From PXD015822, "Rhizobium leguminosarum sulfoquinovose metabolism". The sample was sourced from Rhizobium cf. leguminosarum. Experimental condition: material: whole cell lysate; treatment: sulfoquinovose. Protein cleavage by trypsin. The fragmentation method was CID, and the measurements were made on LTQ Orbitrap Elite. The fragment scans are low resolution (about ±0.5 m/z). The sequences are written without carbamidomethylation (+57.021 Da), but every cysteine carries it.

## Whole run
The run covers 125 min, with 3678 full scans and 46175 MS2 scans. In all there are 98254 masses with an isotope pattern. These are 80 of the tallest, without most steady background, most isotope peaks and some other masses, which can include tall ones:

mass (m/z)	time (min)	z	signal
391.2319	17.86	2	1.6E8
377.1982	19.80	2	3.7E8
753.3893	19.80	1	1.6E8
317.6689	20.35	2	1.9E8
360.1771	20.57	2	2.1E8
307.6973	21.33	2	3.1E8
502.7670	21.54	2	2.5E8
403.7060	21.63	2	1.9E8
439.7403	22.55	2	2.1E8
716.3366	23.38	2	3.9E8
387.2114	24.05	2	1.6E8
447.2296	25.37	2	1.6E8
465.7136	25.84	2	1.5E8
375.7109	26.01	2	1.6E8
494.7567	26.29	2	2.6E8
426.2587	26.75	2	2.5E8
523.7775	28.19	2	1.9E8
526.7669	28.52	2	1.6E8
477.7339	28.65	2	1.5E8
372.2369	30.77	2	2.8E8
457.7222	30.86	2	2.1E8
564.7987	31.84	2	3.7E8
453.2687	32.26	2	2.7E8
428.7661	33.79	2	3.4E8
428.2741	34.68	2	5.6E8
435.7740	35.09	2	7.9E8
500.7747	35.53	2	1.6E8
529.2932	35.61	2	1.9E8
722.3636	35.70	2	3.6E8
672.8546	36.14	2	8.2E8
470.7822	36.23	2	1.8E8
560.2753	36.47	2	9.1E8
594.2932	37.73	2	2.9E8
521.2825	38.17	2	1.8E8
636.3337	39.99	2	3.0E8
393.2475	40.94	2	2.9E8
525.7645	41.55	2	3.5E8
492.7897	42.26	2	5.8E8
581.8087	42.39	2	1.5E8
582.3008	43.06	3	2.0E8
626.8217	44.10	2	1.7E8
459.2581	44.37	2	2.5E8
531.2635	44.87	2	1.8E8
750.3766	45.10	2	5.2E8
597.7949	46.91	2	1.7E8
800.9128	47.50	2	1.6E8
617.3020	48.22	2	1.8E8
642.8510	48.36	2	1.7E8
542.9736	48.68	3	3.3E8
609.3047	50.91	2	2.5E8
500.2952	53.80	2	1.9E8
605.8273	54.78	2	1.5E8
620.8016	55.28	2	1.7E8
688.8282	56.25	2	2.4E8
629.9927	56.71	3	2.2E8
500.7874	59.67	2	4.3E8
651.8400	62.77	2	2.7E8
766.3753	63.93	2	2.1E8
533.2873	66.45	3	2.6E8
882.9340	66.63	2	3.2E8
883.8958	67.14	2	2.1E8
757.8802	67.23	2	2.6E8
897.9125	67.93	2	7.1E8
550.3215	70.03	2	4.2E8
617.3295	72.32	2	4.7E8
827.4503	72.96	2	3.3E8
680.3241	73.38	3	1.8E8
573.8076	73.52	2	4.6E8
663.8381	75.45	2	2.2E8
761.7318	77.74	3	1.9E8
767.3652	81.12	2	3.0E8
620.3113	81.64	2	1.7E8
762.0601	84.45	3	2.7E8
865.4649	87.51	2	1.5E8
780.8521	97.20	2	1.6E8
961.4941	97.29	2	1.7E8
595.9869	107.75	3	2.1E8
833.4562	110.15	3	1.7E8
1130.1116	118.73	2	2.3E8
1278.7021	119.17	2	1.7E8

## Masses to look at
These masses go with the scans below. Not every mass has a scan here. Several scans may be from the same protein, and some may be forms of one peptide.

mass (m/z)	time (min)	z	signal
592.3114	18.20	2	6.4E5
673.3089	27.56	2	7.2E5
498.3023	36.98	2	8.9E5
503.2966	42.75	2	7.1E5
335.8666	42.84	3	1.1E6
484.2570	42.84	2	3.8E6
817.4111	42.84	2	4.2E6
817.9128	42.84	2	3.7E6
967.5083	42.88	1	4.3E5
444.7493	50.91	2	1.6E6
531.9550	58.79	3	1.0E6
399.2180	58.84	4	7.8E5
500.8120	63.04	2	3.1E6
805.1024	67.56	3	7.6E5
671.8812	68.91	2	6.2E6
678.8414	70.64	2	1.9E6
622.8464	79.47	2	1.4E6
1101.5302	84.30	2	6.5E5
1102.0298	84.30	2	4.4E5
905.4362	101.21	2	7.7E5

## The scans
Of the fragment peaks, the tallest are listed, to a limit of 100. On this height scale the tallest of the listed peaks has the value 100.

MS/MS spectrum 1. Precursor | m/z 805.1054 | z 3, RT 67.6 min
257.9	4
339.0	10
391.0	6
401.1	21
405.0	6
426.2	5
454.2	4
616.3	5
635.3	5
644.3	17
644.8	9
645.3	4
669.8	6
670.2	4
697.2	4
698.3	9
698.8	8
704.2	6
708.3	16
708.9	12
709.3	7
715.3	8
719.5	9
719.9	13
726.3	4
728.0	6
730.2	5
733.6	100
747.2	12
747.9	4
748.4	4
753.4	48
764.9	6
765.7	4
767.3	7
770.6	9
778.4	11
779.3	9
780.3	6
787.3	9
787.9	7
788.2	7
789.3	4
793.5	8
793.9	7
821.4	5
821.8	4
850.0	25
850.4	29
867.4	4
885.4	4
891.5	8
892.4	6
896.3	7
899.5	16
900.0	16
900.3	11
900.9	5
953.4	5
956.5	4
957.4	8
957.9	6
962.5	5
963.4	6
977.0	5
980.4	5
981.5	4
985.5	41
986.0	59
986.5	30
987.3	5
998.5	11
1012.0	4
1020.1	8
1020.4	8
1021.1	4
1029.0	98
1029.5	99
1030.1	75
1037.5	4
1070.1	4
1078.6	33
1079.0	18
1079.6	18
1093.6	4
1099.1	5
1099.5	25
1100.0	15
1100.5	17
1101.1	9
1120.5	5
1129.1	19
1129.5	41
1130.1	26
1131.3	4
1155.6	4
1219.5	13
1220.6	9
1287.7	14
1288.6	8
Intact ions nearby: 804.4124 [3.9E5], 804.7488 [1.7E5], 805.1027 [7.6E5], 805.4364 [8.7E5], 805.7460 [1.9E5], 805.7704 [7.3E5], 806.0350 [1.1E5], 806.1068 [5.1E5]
Identified fragments: 426.2 b5-H2O; 616.3 b7; 644.3 y11^2+; 669.8 b14^2+; 708.3 y12^2+; 715.3 b8; 719.5 y20^3+; 764.9 y13^2+; 778.4 y6; 821.4 y14^2+; 850.4 y15^2+; 867.4 b10-H2O; 885.4 b10; 891.5 y7; 899.5 y16^2+; 957.4 y17^2+; 962.5 y8; 986.0 y18^2+; 998.5 b11; 1029.5 y19^2+; 1078.6 y20^2+; 1129.5 y21^2+; 1287.7 y11; 1288.6 y11 isotope
First choice: GVTVSGDVGLIKPDIAIYETHTK - 0.65; else GVTVSGDVGLIKPDLAIYETHTK - 0.30
From: 2-haloalkanoic acid dehalogenase (BMW22_16220, A0A1L3ZB85, Rhizobium leguminosarum)

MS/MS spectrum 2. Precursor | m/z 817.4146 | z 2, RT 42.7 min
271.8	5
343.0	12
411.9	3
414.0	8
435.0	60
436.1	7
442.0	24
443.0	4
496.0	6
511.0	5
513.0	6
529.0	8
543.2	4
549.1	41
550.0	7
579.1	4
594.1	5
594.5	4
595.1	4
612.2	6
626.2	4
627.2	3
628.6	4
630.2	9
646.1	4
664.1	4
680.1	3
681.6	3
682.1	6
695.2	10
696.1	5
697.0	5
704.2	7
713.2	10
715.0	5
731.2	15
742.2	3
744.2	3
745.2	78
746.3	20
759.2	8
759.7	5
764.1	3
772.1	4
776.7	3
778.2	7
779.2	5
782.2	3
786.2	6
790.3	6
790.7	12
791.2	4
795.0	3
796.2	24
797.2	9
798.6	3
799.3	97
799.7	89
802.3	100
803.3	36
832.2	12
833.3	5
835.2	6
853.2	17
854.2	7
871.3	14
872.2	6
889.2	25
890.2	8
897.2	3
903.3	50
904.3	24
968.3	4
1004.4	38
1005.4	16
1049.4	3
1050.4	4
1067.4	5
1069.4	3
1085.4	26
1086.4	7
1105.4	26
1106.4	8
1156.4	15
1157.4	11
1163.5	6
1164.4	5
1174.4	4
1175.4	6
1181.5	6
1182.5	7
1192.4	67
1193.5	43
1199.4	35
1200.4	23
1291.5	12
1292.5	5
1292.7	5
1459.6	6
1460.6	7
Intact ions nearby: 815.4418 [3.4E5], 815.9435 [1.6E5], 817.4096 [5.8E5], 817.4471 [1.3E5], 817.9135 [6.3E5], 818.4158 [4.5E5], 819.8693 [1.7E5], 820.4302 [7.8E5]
Identified fragments: 343.0 b4; 414.0 a5; 435.0 y3; 436.1 y3 isotope; 442.0 b5; 443.0 b5 isotope; 511.0 b6-H2O; 529.0 b6; 549.1 y4; 550.0 y4 isotope; 612.2 b7-H2O; 630.2 b7; 713.2 b8-H2O; 731.2 b8; 745.2 y6; 746.3 y6 isotope; 802.3 y7; 803.3 y7 isotope; 832.2 b9; 833.3 b9 isotope; 871.3 b10-H2O; 872.2 b10-H2O isotope; 889.2 b10; 890.2 b10 isotope; 903.3 y8; 904.3 y8 isotope; 968.3 b11-H2O; 1004.4 y9; 1005.4 y9 isotope; 1067.4 b12-H2O; 1085.4 b12; 1086.4 b12 isotope; 1105.4 y10; 1106.4 y10 isotope; 1174.4 y11-H2O; 1175.4 y11-NH3; 1181.5 b13-H2O; 1192.4 y11; 1193.5 y11 isotope; 1199.4 b13; 1200.4 b13 isotope; 1291.5 y12; 1292.5 y12 isotope; 1459.6 b15
First choice: GDVAVSTTTGPVNPYR - 0.99
From: Choline ABC transporter ATP-binding protein (choV, A0A7Y2W6F8, Rhizobium laguerreae)

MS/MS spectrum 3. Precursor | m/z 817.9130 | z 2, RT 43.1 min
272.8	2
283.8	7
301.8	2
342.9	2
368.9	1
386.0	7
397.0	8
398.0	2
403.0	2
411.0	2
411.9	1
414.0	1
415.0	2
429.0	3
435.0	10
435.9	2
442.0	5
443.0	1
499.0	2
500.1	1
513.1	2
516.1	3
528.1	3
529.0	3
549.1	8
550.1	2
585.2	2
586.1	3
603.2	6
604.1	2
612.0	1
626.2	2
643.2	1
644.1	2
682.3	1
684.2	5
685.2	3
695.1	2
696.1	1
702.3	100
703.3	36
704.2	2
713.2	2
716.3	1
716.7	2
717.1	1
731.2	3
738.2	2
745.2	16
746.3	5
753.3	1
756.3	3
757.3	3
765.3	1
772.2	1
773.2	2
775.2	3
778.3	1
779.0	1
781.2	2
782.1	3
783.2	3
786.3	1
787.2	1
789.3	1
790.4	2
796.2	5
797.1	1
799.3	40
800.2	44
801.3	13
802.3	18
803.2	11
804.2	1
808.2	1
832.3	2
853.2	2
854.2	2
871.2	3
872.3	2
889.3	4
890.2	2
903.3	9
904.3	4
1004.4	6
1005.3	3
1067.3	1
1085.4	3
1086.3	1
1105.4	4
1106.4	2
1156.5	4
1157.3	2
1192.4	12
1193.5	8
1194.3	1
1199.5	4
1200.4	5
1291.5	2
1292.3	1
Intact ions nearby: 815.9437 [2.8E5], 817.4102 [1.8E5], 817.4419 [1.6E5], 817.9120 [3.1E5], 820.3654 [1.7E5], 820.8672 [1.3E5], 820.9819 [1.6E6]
Identified fragments: 342.9 b4; 435.0 y3; 435.9 y3 isotope; 442.0 b5; 443.0 b5 isotope; 549.1 y4; 550.1 y4 isotope; 713.2 b8-H2O; 731.2 b8; 745.2 y6; 746.3 y6 isotope; 802.3 y7; 803.2 y7 isotope; 871.2 b10-H2O; 889.3 b10; 890.2 b10 isotope; 903.3 y8; 904.3 y8 isotope; 1004.4 y9; 1005.3 y9 isotope; 1085.4 b12; 1086.3 b12 isotope; 1105.4 y10; 1106.4 y10 isotope; 1192.4 y11; 1193.5 y11 isotope; 1199.5 b13
First choice: GDVAVSTTTGPVNPYR picked at isotope +1 - 0.99
From: Choline ABC transporter ATP-binding protein (choV, A0A7Y2W6F8, Rhizobium laguerreae)

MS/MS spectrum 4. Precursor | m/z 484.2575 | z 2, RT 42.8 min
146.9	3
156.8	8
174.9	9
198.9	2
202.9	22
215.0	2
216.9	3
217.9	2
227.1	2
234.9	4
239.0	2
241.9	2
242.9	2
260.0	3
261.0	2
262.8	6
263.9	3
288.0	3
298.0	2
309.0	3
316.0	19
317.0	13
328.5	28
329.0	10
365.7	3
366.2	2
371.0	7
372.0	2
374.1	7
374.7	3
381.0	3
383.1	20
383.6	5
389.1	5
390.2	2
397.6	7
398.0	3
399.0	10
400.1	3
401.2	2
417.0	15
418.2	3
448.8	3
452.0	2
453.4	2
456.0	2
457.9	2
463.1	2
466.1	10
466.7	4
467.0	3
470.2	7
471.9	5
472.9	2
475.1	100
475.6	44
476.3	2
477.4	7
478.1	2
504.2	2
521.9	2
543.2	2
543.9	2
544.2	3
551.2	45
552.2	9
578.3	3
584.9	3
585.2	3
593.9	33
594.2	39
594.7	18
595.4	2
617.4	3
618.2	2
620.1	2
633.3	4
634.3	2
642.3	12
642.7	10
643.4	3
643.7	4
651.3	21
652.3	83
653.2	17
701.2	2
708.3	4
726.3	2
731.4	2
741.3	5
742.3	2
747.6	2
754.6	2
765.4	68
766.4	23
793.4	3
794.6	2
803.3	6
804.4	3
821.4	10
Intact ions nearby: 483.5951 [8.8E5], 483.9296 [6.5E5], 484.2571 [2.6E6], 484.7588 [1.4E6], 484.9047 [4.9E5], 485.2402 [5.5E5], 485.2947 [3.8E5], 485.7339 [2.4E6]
Identified fragments: 146.9 y1; 174.9 a2; 202.9 b2; 260.0 y2; 288.0 a3; 316.0 b3; 383.1 y7^2+; 399.0 b4-H2O; 400.1 b4-H2O isotope; 417.0 b4; 418.2 b4 isotope; 470.2 b5-H2O; 475.1 prec-H2O^2+; 551.2 y5; 552.2 y5 isotope; 633.3 b6-H2O; 651.3 b6; 652.3 y6; 653.2 y6 isotope; 708.3 b7; 765.4 y7; 766.4 y7 isotope; 803.3 b8-H2O; 804.4 b8-H2O isotope; 821.4 b8
First choice: SDLTAYGLK - 0.99
From: a variant or close relative of 2-haloalkanoic acid dehalogenase (BMW22_16220, A0A1L3ZB85, Rhizobium leguminosarum)

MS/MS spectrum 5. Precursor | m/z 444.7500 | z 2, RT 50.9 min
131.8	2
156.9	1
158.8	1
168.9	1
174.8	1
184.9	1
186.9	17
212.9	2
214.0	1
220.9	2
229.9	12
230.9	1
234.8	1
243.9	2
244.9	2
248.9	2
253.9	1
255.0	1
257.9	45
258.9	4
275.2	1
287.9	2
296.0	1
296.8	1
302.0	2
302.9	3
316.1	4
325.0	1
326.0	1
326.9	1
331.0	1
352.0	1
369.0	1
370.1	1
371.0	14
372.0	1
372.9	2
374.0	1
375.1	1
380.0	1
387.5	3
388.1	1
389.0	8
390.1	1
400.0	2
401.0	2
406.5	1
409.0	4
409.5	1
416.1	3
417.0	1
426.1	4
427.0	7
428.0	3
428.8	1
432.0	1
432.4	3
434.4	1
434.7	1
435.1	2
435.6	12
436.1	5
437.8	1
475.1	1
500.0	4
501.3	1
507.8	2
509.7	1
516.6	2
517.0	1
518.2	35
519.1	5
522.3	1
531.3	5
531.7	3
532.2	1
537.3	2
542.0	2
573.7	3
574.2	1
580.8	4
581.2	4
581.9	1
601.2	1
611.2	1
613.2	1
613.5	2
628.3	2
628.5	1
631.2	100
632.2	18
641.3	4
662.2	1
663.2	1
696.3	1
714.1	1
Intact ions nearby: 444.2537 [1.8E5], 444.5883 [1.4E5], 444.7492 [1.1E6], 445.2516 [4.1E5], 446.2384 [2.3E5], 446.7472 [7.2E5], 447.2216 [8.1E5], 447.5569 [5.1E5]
Identified fragments: 229.9 a2; 257.9 b2; 287.9 y2; 316.1 y5^2+; 371.0 b3; 372.0 b3 isotope; 389.0 y3; 390.1 y3 isotope; 409.0 y6^2+; 435.6 prec-H2O^2+; 500.0 b4; 518.2 y4; 519.1 y4 isotope; 631.2 y5; 632.2 y5 isotope
First choice: AWIETLR - 0.99
From: Alpha/beta hydrolase (HLI17_31335, A0A7Y2RB29, Rhizobium laguerreae)

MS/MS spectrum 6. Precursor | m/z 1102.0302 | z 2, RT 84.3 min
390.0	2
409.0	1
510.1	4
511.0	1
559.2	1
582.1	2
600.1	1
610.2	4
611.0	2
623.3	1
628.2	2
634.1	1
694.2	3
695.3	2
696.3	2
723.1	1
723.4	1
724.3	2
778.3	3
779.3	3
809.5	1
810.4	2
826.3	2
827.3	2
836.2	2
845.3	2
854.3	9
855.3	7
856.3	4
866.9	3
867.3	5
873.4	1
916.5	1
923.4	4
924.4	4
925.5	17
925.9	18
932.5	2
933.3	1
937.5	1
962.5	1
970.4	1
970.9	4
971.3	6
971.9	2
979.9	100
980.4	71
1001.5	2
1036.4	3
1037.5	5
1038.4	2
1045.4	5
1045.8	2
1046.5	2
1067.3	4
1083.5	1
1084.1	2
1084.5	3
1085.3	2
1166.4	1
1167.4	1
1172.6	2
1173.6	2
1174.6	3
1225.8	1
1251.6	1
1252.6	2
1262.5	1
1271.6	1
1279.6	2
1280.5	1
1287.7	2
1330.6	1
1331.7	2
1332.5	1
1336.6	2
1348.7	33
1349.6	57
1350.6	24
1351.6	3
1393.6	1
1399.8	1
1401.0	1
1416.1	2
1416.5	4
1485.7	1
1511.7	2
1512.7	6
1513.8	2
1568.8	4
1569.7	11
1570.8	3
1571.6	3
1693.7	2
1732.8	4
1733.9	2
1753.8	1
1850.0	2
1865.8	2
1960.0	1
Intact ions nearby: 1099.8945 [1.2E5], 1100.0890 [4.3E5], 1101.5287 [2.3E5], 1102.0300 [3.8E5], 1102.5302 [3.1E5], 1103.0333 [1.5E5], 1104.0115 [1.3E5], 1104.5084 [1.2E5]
Identified fragments: 826.3 a7; 854.3 b7; 866.9 y15^2+; 923.4 a8; 924.4 y8; 970.9 y17-H2O^2+; 979.9 y17^2+; 1036.4 y18-H2O^2+; 1037.5 y9; 1038.4 b9; 1045.4 y18^2+; 1279.6 b11; 1280.5 b11 isotope; 1349.6 y12; 1350.6 y12 isotope; 1512.7 y13; 1513.8 y13 isotope; 1569.7 y14; 1570.8 y14 isotope; 1732.8 y15; 1733.9 y15 isotope
First choice: LMPEYGYPSQIN[Deamidated]DALTAYR - 0.85; else none of these - 0.15
From: Alpha/beta hydrolase (HLI17_31335, A0A7Y2RB29, Rhizobium laguerreae)

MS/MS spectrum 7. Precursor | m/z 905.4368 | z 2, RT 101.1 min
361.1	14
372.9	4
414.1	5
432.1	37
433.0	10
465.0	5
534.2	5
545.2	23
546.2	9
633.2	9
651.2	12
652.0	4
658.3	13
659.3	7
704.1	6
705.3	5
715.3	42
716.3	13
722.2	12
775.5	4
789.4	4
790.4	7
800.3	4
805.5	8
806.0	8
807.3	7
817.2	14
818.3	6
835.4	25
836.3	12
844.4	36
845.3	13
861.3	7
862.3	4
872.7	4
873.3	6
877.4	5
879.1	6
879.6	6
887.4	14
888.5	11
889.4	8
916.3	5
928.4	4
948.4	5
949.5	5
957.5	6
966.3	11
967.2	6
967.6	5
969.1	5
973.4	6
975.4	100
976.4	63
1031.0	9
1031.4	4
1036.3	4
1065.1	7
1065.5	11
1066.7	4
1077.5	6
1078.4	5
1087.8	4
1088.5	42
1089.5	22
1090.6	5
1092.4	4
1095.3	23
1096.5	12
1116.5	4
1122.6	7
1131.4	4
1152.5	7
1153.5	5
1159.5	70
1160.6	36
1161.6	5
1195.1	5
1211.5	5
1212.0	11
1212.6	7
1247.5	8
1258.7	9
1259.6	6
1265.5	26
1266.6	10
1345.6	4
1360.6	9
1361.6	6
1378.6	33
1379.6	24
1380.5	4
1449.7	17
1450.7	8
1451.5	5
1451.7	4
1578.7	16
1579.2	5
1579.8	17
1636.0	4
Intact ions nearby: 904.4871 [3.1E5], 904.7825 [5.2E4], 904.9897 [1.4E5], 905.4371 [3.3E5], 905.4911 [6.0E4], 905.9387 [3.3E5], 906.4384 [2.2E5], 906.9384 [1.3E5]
Identified fragments: 361.1 y3; 414.1 y4-H2O; 432.1 y4; 433.0 y4 isotope; 465.0 b4; 534.2 b5-H2O; 545.2 y5; 546.2 y5 isotope; 633.2 b6-H2O; 651.2 b6; 658.3 y6; 659.3 y6 isotope; 715.3 y7; 716.3 y7 isotope; 722.2 b7; 807.3 a8; 817.2 b8-H2O; 818.3 b8-H2O isotope; 835.4 b8; 836.3 b8 isotope; 844.4 y8; 845.3 y8 isotope; 948.4 b9-H2O; 957.5 y9-H2O; 966.3 b9; 967.2 b9 isotope; 975.4 y9; 976.4 y9 isotope; 1088.5 y10; 1089.5 y10 isotope; 1095.3 b10; 1152.5 b11; 1153.5 b11 isotope; 1159.5 y11; 1160.6 y11 isotope; 1247.5 b12-H2O; 1258.7 y12; 1259.6 y12 isotope; 1265.5 b12; 1266.6 b12 isotope; 1345.6 y13; 1360.6 b13-H2O; 1361.6 b13-H2O isotope; 1378.6 b13; 1379.6 b13 isotope; 1449.7 b14; 1450.7 b14 isotope; 1578.7 b15
First choice: AYDDSVAIMEGLIAEGR - 0.99
From: 2-haloalkanoic acid dehalogenase (BMW22_16220, A0A1L3ZB85, Rhizobium leguminosarum)

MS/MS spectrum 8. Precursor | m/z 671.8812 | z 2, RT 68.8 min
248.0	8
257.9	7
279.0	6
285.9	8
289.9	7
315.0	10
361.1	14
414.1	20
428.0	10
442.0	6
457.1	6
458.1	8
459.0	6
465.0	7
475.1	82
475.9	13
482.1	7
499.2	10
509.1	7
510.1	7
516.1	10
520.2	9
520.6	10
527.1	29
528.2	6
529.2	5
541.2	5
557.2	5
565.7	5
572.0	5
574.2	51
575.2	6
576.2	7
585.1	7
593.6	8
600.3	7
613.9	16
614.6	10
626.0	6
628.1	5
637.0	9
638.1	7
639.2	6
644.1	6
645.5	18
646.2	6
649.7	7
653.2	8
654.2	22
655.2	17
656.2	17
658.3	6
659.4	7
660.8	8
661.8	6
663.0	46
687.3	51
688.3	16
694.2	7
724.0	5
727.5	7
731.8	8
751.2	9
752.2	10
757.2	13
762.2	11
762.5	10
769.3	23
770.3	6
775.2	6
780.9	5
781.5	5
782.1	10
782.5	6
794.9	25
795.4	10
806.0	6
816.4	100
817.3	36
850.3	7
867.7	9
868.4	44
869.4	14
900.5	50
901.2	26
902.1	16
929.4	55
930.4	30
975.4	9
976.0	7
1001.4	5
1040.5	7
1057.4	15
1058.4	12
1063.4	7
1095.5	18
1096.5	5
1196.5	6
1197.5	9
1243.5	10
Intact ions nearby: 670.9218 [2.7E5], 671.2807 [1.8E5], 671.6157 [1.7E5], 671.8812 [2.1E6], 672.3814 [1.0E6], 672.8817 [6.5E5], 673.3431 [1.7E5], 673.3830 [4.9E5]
Identified fragments: 248.0 y2; 285.9 b3; 361.1 y3; 414.1 b4; 457.1 y4-H2O; 458.1 y4-NH3; 475.1 y4; 475.9 y4 isotope; 499.2 a5; 509.1 b5-H2O; 527.1 b5; 528.2 b5 isotope; 557.2 y5-NH3; 574.2 y5; 575.2 y5 isotope; 593.6 y10^2+; 663.0 prec-H2O^2+; 687.3 y6; 688.3 y6 isotope; 751.2 b7-H2O; 752.2 b7-NH3; 769.3 b7; 770.3 b7 isotope; 816.4 y7; 817.3 y7 isotope; 850.3 b8-H2O; 868.4 b8; 869.4 b8 isotope; 929.4 y8; 930.4 y8 isotope; 1040.5 y9-NH3; 1057.4 y9; 1058.4 y9 isotope; 1095.5 b10; 1096.5 b10 isotope; 1196.5 b11; 1243.5 y11
First choice: VGEQLELVNLTK - 0.99
From: Choline ABC transporter ATP-binding protein (choV, A0A7Y2W6F8, Rhizobium laguerreae)

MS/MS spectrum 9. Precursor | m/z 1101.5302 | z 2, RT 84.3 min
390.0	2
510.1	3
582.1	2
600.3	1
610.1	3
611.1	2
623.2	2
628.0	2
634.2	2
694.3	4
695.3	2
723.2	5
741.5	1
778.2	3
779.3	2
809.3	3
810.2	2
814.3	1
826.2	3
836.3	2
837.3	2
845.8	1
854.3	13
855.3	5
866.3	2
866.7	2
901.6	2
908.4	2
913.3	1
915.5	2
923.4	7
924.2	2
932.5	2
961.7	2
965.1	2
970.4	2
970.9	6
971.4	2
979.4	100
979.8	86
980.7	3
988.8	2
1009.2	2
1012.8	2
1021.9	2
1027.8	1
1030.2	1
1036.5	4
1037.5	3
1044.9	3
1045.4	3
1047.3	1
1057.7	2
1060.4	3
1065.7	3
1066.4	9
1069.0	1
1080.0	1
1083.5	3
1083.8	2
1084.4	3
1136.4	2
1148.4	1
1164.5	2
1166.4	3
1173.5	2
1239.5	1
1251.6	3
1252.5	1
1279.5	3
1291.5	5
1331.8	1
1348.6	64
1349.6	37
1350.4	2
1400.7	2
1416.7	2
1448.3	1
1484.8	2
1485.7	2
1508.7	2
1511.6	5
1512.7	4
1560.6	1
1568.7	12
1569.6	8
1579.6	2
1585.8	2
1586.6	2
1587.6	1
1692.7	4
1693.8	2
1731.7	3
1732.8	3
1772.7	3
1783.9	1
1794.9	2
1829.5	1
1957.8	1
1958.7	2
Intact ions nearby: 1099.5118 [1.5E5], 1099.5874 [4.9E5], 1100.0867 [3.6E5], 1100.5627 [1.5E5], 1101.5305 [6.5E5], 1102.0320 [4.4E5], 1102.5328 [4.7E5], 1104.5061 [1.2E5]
Compared with scan 6, this peptide measures about 1.00 Da lighter. Shared peaks include scan 6's b7, b11 and y18^2+.
Identified fragments: 510.1 y4; 623.2 y5; 694.3 y6; 695.3 y6 isotope; 809.3 y7; 810.2 y7 isotope; 826.2 a7; 836.3 b7-H2O; 837.3 b7-H2O isotope; 854.3 b7; 855.3 b7 isotope; 970.4 y17-H2O^2+; 979.4 y17^2+; 1036.5 y9; 1037.5 y9 isotope; 1044.9 y18^2+; 1166.4 b10; 1279.5 b11; 1348.6 y12; 1349.6 y12 isotope; 1511.6 y13; 1512.7 y13 isotope; 1568.7 y14; 1569.6 y14 isotope; 1579.6 b14; 1692.7 b15; 1693.8 b15 isotope; 1731.7 y15; 1732.8 y15 isotope
First choice: LMPEYGYPSQINDALTAYR - 0.99
From: Alpha/beta hydrolase (HLI17_31335, A0A7Y2RB29, Rhizobium laguerreae)

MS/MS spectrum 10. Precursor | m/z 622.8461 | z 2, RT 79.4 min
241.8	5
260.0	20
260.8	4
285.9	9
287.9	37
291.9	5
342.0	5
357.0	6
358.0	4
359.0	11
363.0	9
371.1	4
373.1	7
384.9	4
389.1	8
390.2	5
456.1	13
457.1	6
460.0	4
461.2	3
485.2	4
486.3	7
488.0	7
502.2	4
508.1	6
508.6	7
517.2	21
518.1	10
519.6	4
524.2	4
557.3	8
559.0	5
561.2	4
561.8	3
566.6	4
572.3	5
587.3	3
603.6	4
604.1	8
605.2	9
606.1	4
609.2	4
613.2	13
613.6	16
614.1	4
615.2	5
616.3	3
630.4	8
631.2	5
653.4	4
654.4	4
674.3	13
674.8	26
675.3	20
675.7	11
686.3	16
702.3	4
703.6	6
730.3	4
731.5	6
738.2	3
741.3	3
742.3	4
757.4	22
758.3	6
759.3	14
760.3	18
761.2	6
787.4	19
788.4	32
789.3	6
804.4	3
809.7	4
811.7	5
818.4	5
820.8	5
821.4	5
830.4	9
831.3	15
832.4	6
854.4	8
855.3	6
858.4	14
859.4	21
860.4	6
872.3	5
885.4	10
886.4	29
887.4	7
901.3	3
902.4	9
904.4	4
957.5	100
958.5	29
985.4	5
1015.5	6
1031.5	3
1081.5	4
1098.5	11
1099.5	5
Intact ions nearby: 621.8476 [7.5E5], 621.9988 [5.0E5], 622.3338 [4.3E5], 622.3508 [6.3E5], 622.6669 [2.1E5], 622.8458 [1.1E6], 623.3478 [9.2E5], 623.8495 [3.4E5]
Identified fragments: 260.0 a2; 287.9 b2; 359.0 b3; 373.1 y3; 460.0 a4; 486.3 y4; 488.0 b4; 557.3 y5; 613.6 prec-H2O^2+; 686.3 y6; 741.3 b7-H2O; 757.4 y7; 758.3 y7 isotope; 759.3 b7; 854.4 b8-H2O; 872.3 b8; 886.4 y8; 887.4 y8 isotope; 957.5 y9; 958.5 y9 isotope; 985.4 b9; 1098.5 b10; 1099.5 b10 isotope
First choice: TWAEAEALLIK - 0.99
From: 2-haloalkanoic acid dehalogenase (BMW22_16220, A0A1L3ZB85, Rhizobium leguminosarum)

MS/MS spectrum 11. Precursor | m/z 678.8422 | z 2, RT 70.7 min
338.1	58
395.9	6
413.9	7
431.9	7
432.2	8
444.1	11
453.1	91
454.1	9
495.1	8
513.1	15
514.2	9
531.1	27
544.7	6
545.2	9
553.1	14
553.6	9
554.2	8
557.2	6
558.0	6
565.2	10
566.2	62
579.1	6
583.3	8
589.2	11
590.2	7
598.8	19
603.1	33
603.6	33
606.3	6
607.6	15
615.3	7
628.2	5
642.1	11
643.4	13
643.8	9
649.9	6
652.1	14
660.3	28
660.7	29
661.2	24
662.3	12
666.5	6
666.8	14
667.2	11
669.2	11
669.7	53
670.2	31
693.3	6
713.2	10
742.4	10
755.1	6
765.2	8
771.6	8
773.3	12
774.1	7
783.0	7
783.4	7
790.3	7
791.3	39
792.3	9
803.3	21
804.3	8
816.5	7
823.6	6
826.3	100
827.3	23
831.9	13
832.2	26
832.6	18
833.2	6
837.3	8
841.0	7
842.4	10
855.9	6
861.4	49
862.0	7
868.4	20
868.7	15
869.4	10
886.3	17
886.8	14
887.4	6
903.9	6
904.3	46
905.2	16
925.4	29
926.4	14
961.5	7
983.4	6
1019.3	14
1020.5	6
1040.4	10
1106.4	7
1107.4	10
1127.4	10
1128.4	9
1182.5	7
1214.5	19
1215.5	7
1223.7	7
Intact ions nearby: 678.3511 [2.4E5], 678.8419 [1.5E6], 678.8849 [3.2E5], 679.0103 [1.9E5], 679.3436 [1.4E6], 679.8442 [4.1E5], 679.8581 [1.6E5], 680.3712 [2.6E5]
Identified fragments: 338.1 y2; 432.2 b5; 453.1 y3; 454.1 y3 isotope; 513.1 b6-H2O; 531.1 b6; 566.2 y4; 643.4 y11^2+; 660.3 b7-H2O; 669.7 prec-H2O^2+; 773.3 b8-H2O; 774.1 b8-H2O isotope; 791.3 b8; 792.3 b8 isotope; 826.3 y6; 827.3 y6 isotope; 886.3 b9-H2O; 904.3 b9; 905.2 b9 isotope; 925.4 y7; 926.4 y7 isotope; 1019.3 b10; 1040.4 y8; 1127.4 y9; 1128.4 y9 isotope; 1182.5 b11; 1214.5 y10; 1215.5 y10 isotope
First choice: AASSDVFLIDYR - 0.99
From: Alpha/beta hydrolase (HLI17_31335, A0A7Y2RB29, Rhizobium laguerreae)

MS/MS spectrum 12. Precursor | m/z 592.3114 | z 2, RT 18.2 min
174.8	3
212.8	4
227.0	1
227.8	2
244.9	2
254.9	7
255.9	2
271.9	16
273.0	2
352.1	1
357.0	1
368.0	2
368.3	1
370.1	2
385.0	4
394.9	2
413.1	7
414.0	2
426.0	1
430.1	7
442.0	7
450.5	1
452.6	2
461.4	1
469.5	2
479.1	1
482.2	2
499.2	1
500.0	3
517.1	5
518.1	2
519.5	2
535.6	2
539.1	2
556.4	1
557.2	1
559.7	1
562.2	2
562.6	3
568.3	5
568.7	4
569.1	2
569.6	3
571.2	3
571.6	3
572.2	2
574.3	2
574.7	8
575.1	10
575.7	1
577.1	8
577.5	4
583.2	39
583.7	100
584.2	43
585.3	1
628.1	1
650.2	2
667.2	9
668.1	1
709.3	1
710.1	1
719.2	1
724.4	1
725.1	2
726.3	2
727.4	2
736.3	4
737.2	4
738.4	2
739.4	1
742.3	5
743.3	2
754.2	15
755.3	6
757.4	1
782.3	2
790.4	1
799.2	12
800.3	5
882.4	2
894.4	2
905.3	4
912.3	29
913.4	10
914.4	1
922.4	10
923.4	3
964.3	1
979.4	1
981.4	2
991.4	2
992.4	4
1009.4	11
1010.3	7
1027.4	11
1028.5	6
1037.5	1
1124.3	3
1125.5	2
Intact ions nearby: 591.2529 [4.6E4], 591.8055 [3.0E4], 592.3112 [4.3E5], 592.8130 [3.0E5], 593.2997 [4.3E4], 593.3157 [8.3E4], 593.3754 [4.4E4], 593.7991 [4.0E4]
Identified fragments: 174.8 y1; 244.9 y2-NH3; 254.9 b2-NH3; 271.9 b2; 385.0 b3; 413.1 y4-NH3; 430.1 y4; 442.0 b4; 517.1 y5; 518.1 y5 isotope; 583.7 prec-H2O^2+; 584.2 prec-NH3^2+; 667.2 b6; 668.1 b6 isotope; 726.3 a7; 736.3 b7-H2O; 742.3 y7; 743.3 y7 isotope; 754.2 b7; 755.3 b7 isotope; 782.3 y8-NH3; 799.2 y8; 800.3 y8 isotope; 905.3 b9-NH3; 912.3 y9; 913.4 y9 isotope; 922.4 b9; 923.4 b9 isotope; 981.4 a10; 992.4 b10-NH3; 1009.4 b10; 1027.4 y10; 1028.5 y10 isotope
First choice: RDIGPQSPASR - 0.99
From: Alpha/beta hydrolase (HLI17_31335, A0A7Y2RB29, Rhizobium laguerreae)

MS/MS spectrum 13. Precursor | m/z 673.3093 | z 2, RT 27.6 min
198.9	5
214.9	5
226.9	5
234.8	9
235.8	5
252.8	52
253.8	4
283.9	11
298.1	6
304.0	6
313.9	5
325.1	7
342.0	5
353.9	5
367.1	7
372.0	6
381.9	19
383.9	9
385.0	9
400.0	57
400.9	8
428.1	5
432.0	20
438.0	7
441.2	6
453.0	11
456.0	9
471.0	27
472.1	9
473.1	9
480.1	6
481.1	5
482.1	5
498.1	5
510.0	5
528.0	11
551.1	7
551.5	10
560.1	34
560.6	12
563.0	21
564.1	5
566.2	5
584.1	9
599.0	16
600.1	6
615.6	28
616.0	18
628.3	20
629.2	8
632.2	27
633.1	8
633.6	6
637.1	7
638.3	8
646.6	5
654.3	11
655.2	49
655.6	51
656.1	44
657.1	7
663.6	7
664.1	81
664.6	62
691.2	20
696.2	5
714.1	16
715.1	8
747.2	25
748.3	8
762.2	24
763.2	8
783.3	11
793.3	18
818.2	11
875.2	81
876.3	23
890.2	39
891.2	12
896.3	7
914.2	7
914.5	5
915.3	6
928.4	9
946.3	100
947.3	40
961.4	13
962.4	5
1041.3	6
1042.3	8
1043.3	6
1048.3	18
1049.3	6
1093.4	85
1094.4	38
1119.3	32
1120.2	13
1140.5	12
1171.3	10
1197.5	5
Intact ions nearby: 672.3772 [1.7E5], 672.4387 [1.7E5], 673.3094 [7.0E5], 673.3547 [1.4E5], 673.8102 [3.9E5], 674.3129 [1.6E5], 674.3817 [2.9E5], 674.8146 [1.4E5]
Identified fragments: 234.8 b2-H2O; 252.8 b2; 304.0 y2; 372.0 a3; 381.9 b3-H2O; 400.0 b3; 400.9 b3 isotope; 432.0 y3; 438.0 y8^2+; 453.0 b4-H2O; 471.0 b4; 472.1 b4 isotope; 510.0 b5-H2O; 528.0 b5; 599.0 b6; 600.1 b6 isotope; 615.6 y11^2+; 632.2 y5; 633.1 y5 isotope; 664.1 prec-H2O^2+; 696.2 b7-H2O; 714.1 b7; 715.1 b7 isotope; 747.2 y6; 748.3 y6 isotope; 818.2 y7; 875.2 y8; 876.3 y8 isotope; 896.3 b9-H2O; 914.2 b9; 946.3 y9; 947.3 y9 isotope; 1042.3 b10; 1043.3 b10 isotope; 1093.4 y10; 1094.4 y10 isotope; 1171.3 b11
First choice: DHFAGADSLQER - 0.99
From: Alpha/beta hydrolase (HLI17_31335, A0A7Y2RB29, Rhizobium laguerreae)

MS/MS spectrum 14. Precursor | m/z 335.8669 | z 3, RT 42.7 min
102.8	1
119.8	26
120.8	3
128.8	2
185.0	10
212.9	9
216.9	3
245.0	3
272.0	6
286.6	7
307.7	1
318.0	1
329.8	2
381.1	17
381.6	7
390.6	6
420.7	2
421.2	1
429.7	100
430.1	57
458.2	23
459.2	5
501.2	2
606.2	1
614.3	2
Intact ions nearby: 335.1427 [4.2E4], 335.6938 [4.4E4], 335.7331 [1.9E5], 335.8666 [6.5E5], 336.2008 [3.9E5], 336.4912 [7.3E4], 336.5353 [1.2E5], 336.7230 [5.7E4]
Identified fragments: 119.8 imm. F; 245.0 b2; 272.0 y2; 329.8 prec-H2O^3+; 381.1 y6^2+; 420.7 y7-H2O^2+; 429.7 y7^2+; 501.2 y4; 606.2 b5; 614.3 y5
First choice: FPFLTKPR - 0.99
From: 2-haloalkanoic acid dehalogenase (BMW22_16220, A0A1L3ZB85, Rhizobium leguminosarum)

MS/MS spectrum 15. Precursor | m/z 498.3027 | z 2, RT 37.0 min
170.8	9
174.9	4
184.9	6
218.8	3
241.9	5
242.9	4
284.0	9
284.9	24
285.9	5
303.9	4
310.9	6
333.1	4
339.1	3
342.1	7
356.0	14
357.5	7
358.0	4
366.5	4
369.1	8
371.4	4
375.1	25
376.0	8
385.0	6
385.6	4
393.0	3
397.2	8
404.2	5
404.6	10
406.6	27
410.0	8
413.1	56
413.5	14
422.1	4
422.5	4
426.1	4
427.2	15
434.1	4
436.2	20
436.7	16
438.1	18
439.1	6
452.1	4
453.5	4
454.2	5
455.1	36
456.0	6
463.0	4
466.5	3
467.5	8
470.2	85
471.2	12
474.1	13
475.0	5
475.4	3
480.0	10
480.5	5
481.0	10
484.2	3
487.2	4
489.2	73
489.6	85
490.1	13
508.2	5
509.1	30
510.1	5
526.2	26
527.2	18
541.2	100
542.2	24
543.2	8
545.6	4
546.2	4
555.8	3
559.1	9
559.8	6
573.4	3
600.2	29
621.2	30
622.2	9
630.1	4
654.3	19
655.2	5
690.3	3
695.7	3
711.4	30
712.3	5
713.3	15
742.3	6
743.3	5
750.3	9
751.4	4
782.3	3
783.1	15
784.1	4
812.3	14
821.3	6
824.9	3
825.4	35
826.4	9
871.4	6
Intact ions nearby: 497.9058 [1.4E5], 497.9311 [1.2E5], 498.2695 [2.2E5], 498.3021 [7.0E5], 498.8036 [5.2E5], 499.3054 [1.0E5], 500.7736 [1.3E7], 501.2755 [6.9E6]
Identified fragments: 284.9 b3; 342.1 b4; 413.1 y8^2+; 427.2 a5; 438.1 b5-NH3; 439.1 b5-NH3 isotope; 455.1 b5; 456.0 b5 isotope; 470.2 y4; 471.2 y4 isotope; 489.6 prec-H2O^2+; 508.2 b6-H2O; 509.1 b6-NH3; 510.1 b6-NH3 isotope; 526.2 b6; 541.2 y5; 542.2 y5 isotope; 654.3 y6; 655.2 y6 isotope; 711.4 y7; 712.3 y7 isotope; 821.3 b9; 825.4 y8; 826.4 y8 isotope
First choice: AVNGLAPVVR - 0.99
From: Choline ABC transporter ATP-binding protein (choV, A0A7Y2W6F8, Rhizobium laguerreae)

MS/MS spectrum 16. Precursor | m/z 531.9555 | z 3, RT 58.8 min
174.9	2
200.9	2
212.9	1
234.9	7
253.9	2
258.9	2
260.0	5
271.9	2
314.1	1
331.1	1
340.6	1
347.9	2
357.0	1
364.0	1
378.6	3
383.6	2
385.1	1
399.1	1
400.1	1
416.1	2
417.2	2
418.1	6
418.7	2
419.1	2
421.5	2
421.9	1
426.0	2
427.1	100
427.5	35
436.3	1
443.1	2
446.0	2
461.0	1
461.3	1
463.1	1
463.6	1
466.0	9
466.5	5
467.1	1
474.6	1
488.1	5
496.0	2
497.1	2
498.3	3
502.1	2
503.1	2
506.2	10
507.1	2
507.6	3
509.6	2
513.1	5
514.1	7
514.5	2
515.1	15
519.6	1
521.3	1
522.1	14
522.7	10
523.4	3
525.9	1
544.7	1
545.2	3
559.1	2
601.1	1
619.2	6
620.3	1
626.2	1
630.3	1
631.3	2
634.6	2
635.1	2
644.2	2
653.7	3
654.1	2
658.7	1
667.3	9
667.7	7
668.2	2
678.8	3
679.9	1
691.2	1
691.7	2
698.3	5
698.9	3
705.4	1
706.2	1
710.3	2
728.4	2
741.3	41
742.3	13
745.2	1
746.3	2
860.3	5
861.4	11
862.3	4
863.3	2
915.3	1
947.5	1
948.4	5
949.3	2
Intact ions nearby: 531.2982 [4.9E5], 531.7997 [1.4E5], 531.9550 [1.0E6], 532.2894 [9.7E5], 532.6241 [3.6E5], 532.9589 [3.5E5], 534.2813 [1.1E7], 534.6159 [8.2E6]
Identified fragments: 427.1 y7^2+; 506.2 y4; 507.1 y4 isotope; 619.2 y5; 620.3 y5 isotope; 667.3 b11^2+; 710.3 b12^2+; 741.3 b6; 742.3 b6 isotope
First choice: VLIHYDPHLPFSR - 0.99
From: 2-haloalkanoic acid dehalogenase (BMW22_16220, A0A1L3ZB85, Rhizobium leguminosarum)

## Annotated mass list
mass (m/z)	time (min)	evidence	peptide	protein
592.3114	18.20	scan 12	RDIGPQSPASR	Alpha/beta hydrolase (A0A7Y2RB29)
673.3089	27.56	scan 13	DHFAGADSLQER	Alpha/beta hydrolase (A0A7Y2RB29)
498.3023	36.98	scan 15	AVNGLAPVVR	choV
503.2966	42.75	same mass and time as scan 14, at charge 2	FPFLTKPR	2-haloalkanoic acid dehalogenase (A0A1L3ZB85)
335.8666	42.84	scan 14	FPFLTKPR	2-haloalkanoic acid dehalogenase (A0A1L3ZB85)
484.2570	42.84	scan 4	SDLTAYGLK	a variant or close relative of 2-haloalkanoic acid dehalogenase (A0A1L3ZB85)
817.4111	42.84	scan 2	GDVAVSTTTGPVNPYR	choV
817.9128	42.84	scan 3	GDVAVSTTTGPVNPYR picked at isotope +1	choV
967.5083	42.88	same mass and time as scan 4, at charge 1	SDLTAYGLK	a variant or close relative of 2-haloalkanoic acid dehalogenase (A0A1L3ZB85)
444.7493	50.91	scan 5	AWIETLR	Alpha/beta hydrolase (A0A7Y2RB29)
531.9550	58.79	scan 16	VLIHYDPHLPFSR	2-haloalkanoic acid dehalogenase (A0A1L3ZB85)
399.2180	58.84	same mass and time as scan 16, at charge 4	VLIHYDPHLPFSR	2-haloalkanoic acid dehalogenase (A0A1L3ZB85)
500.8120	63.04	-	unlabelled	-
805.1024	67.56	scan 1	GVTVSGDVGLIKPDIAIYETHTK (I or L uncertain)	2-haloalkanoic acid dehalogenase (A0A1L3ZB85)
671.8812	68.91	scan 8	VGEQLELVNLTK	choV
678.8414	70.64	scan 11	AASSDVFLIDYR	Alpha/beta hydrolase (A0A7Y2RB29)
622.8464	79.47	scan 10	TWAEAEALLIK	2-haloalkanoic acid dehalogenase (A0A1L3ZB85)
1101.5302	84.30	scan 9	LMPEYGYPSQINDALTAYR	Alpha/beta hydrolase (A0A7Y2RB29)
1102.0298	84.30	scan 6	LMPEYGYPSQIN[Deamidated]DALTAYR	Alpha/beta hydrolase (A0A7Y2RB29)
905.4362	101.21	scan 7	AYDDSVAIMEGLIAEGR	2-haloalkanoic acid dehalogenase (A0A1L3ZB85)

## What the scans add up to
- Scans 1, 4, 7, 10, 14 and 16: 6 peptides of 2-haloalkanoic acid dehalogenase (BMW22_16220, A0A1L3ZB85, Rhizobium leguminosarum) or of its close relatives.
- Scans 2, 3, 8 and 15: 3 peptides of Choline ABC transporter ATP-binding protein (choV, A0A7Y2W6F8, Rhizobium laguerreae). These scans cover residues 72-97 and 148-159 of its 350 residues.
- Scans 5, 6, 9, 11, 12 and 13: 5 peptides of Alpha/beta hydrolase (HLI17_31335, A0A7Y2RB29, Rhizobium laguerreae). These scans cover residues 37-47, 59-70, 142-172 and 243-249 of its 347 residues.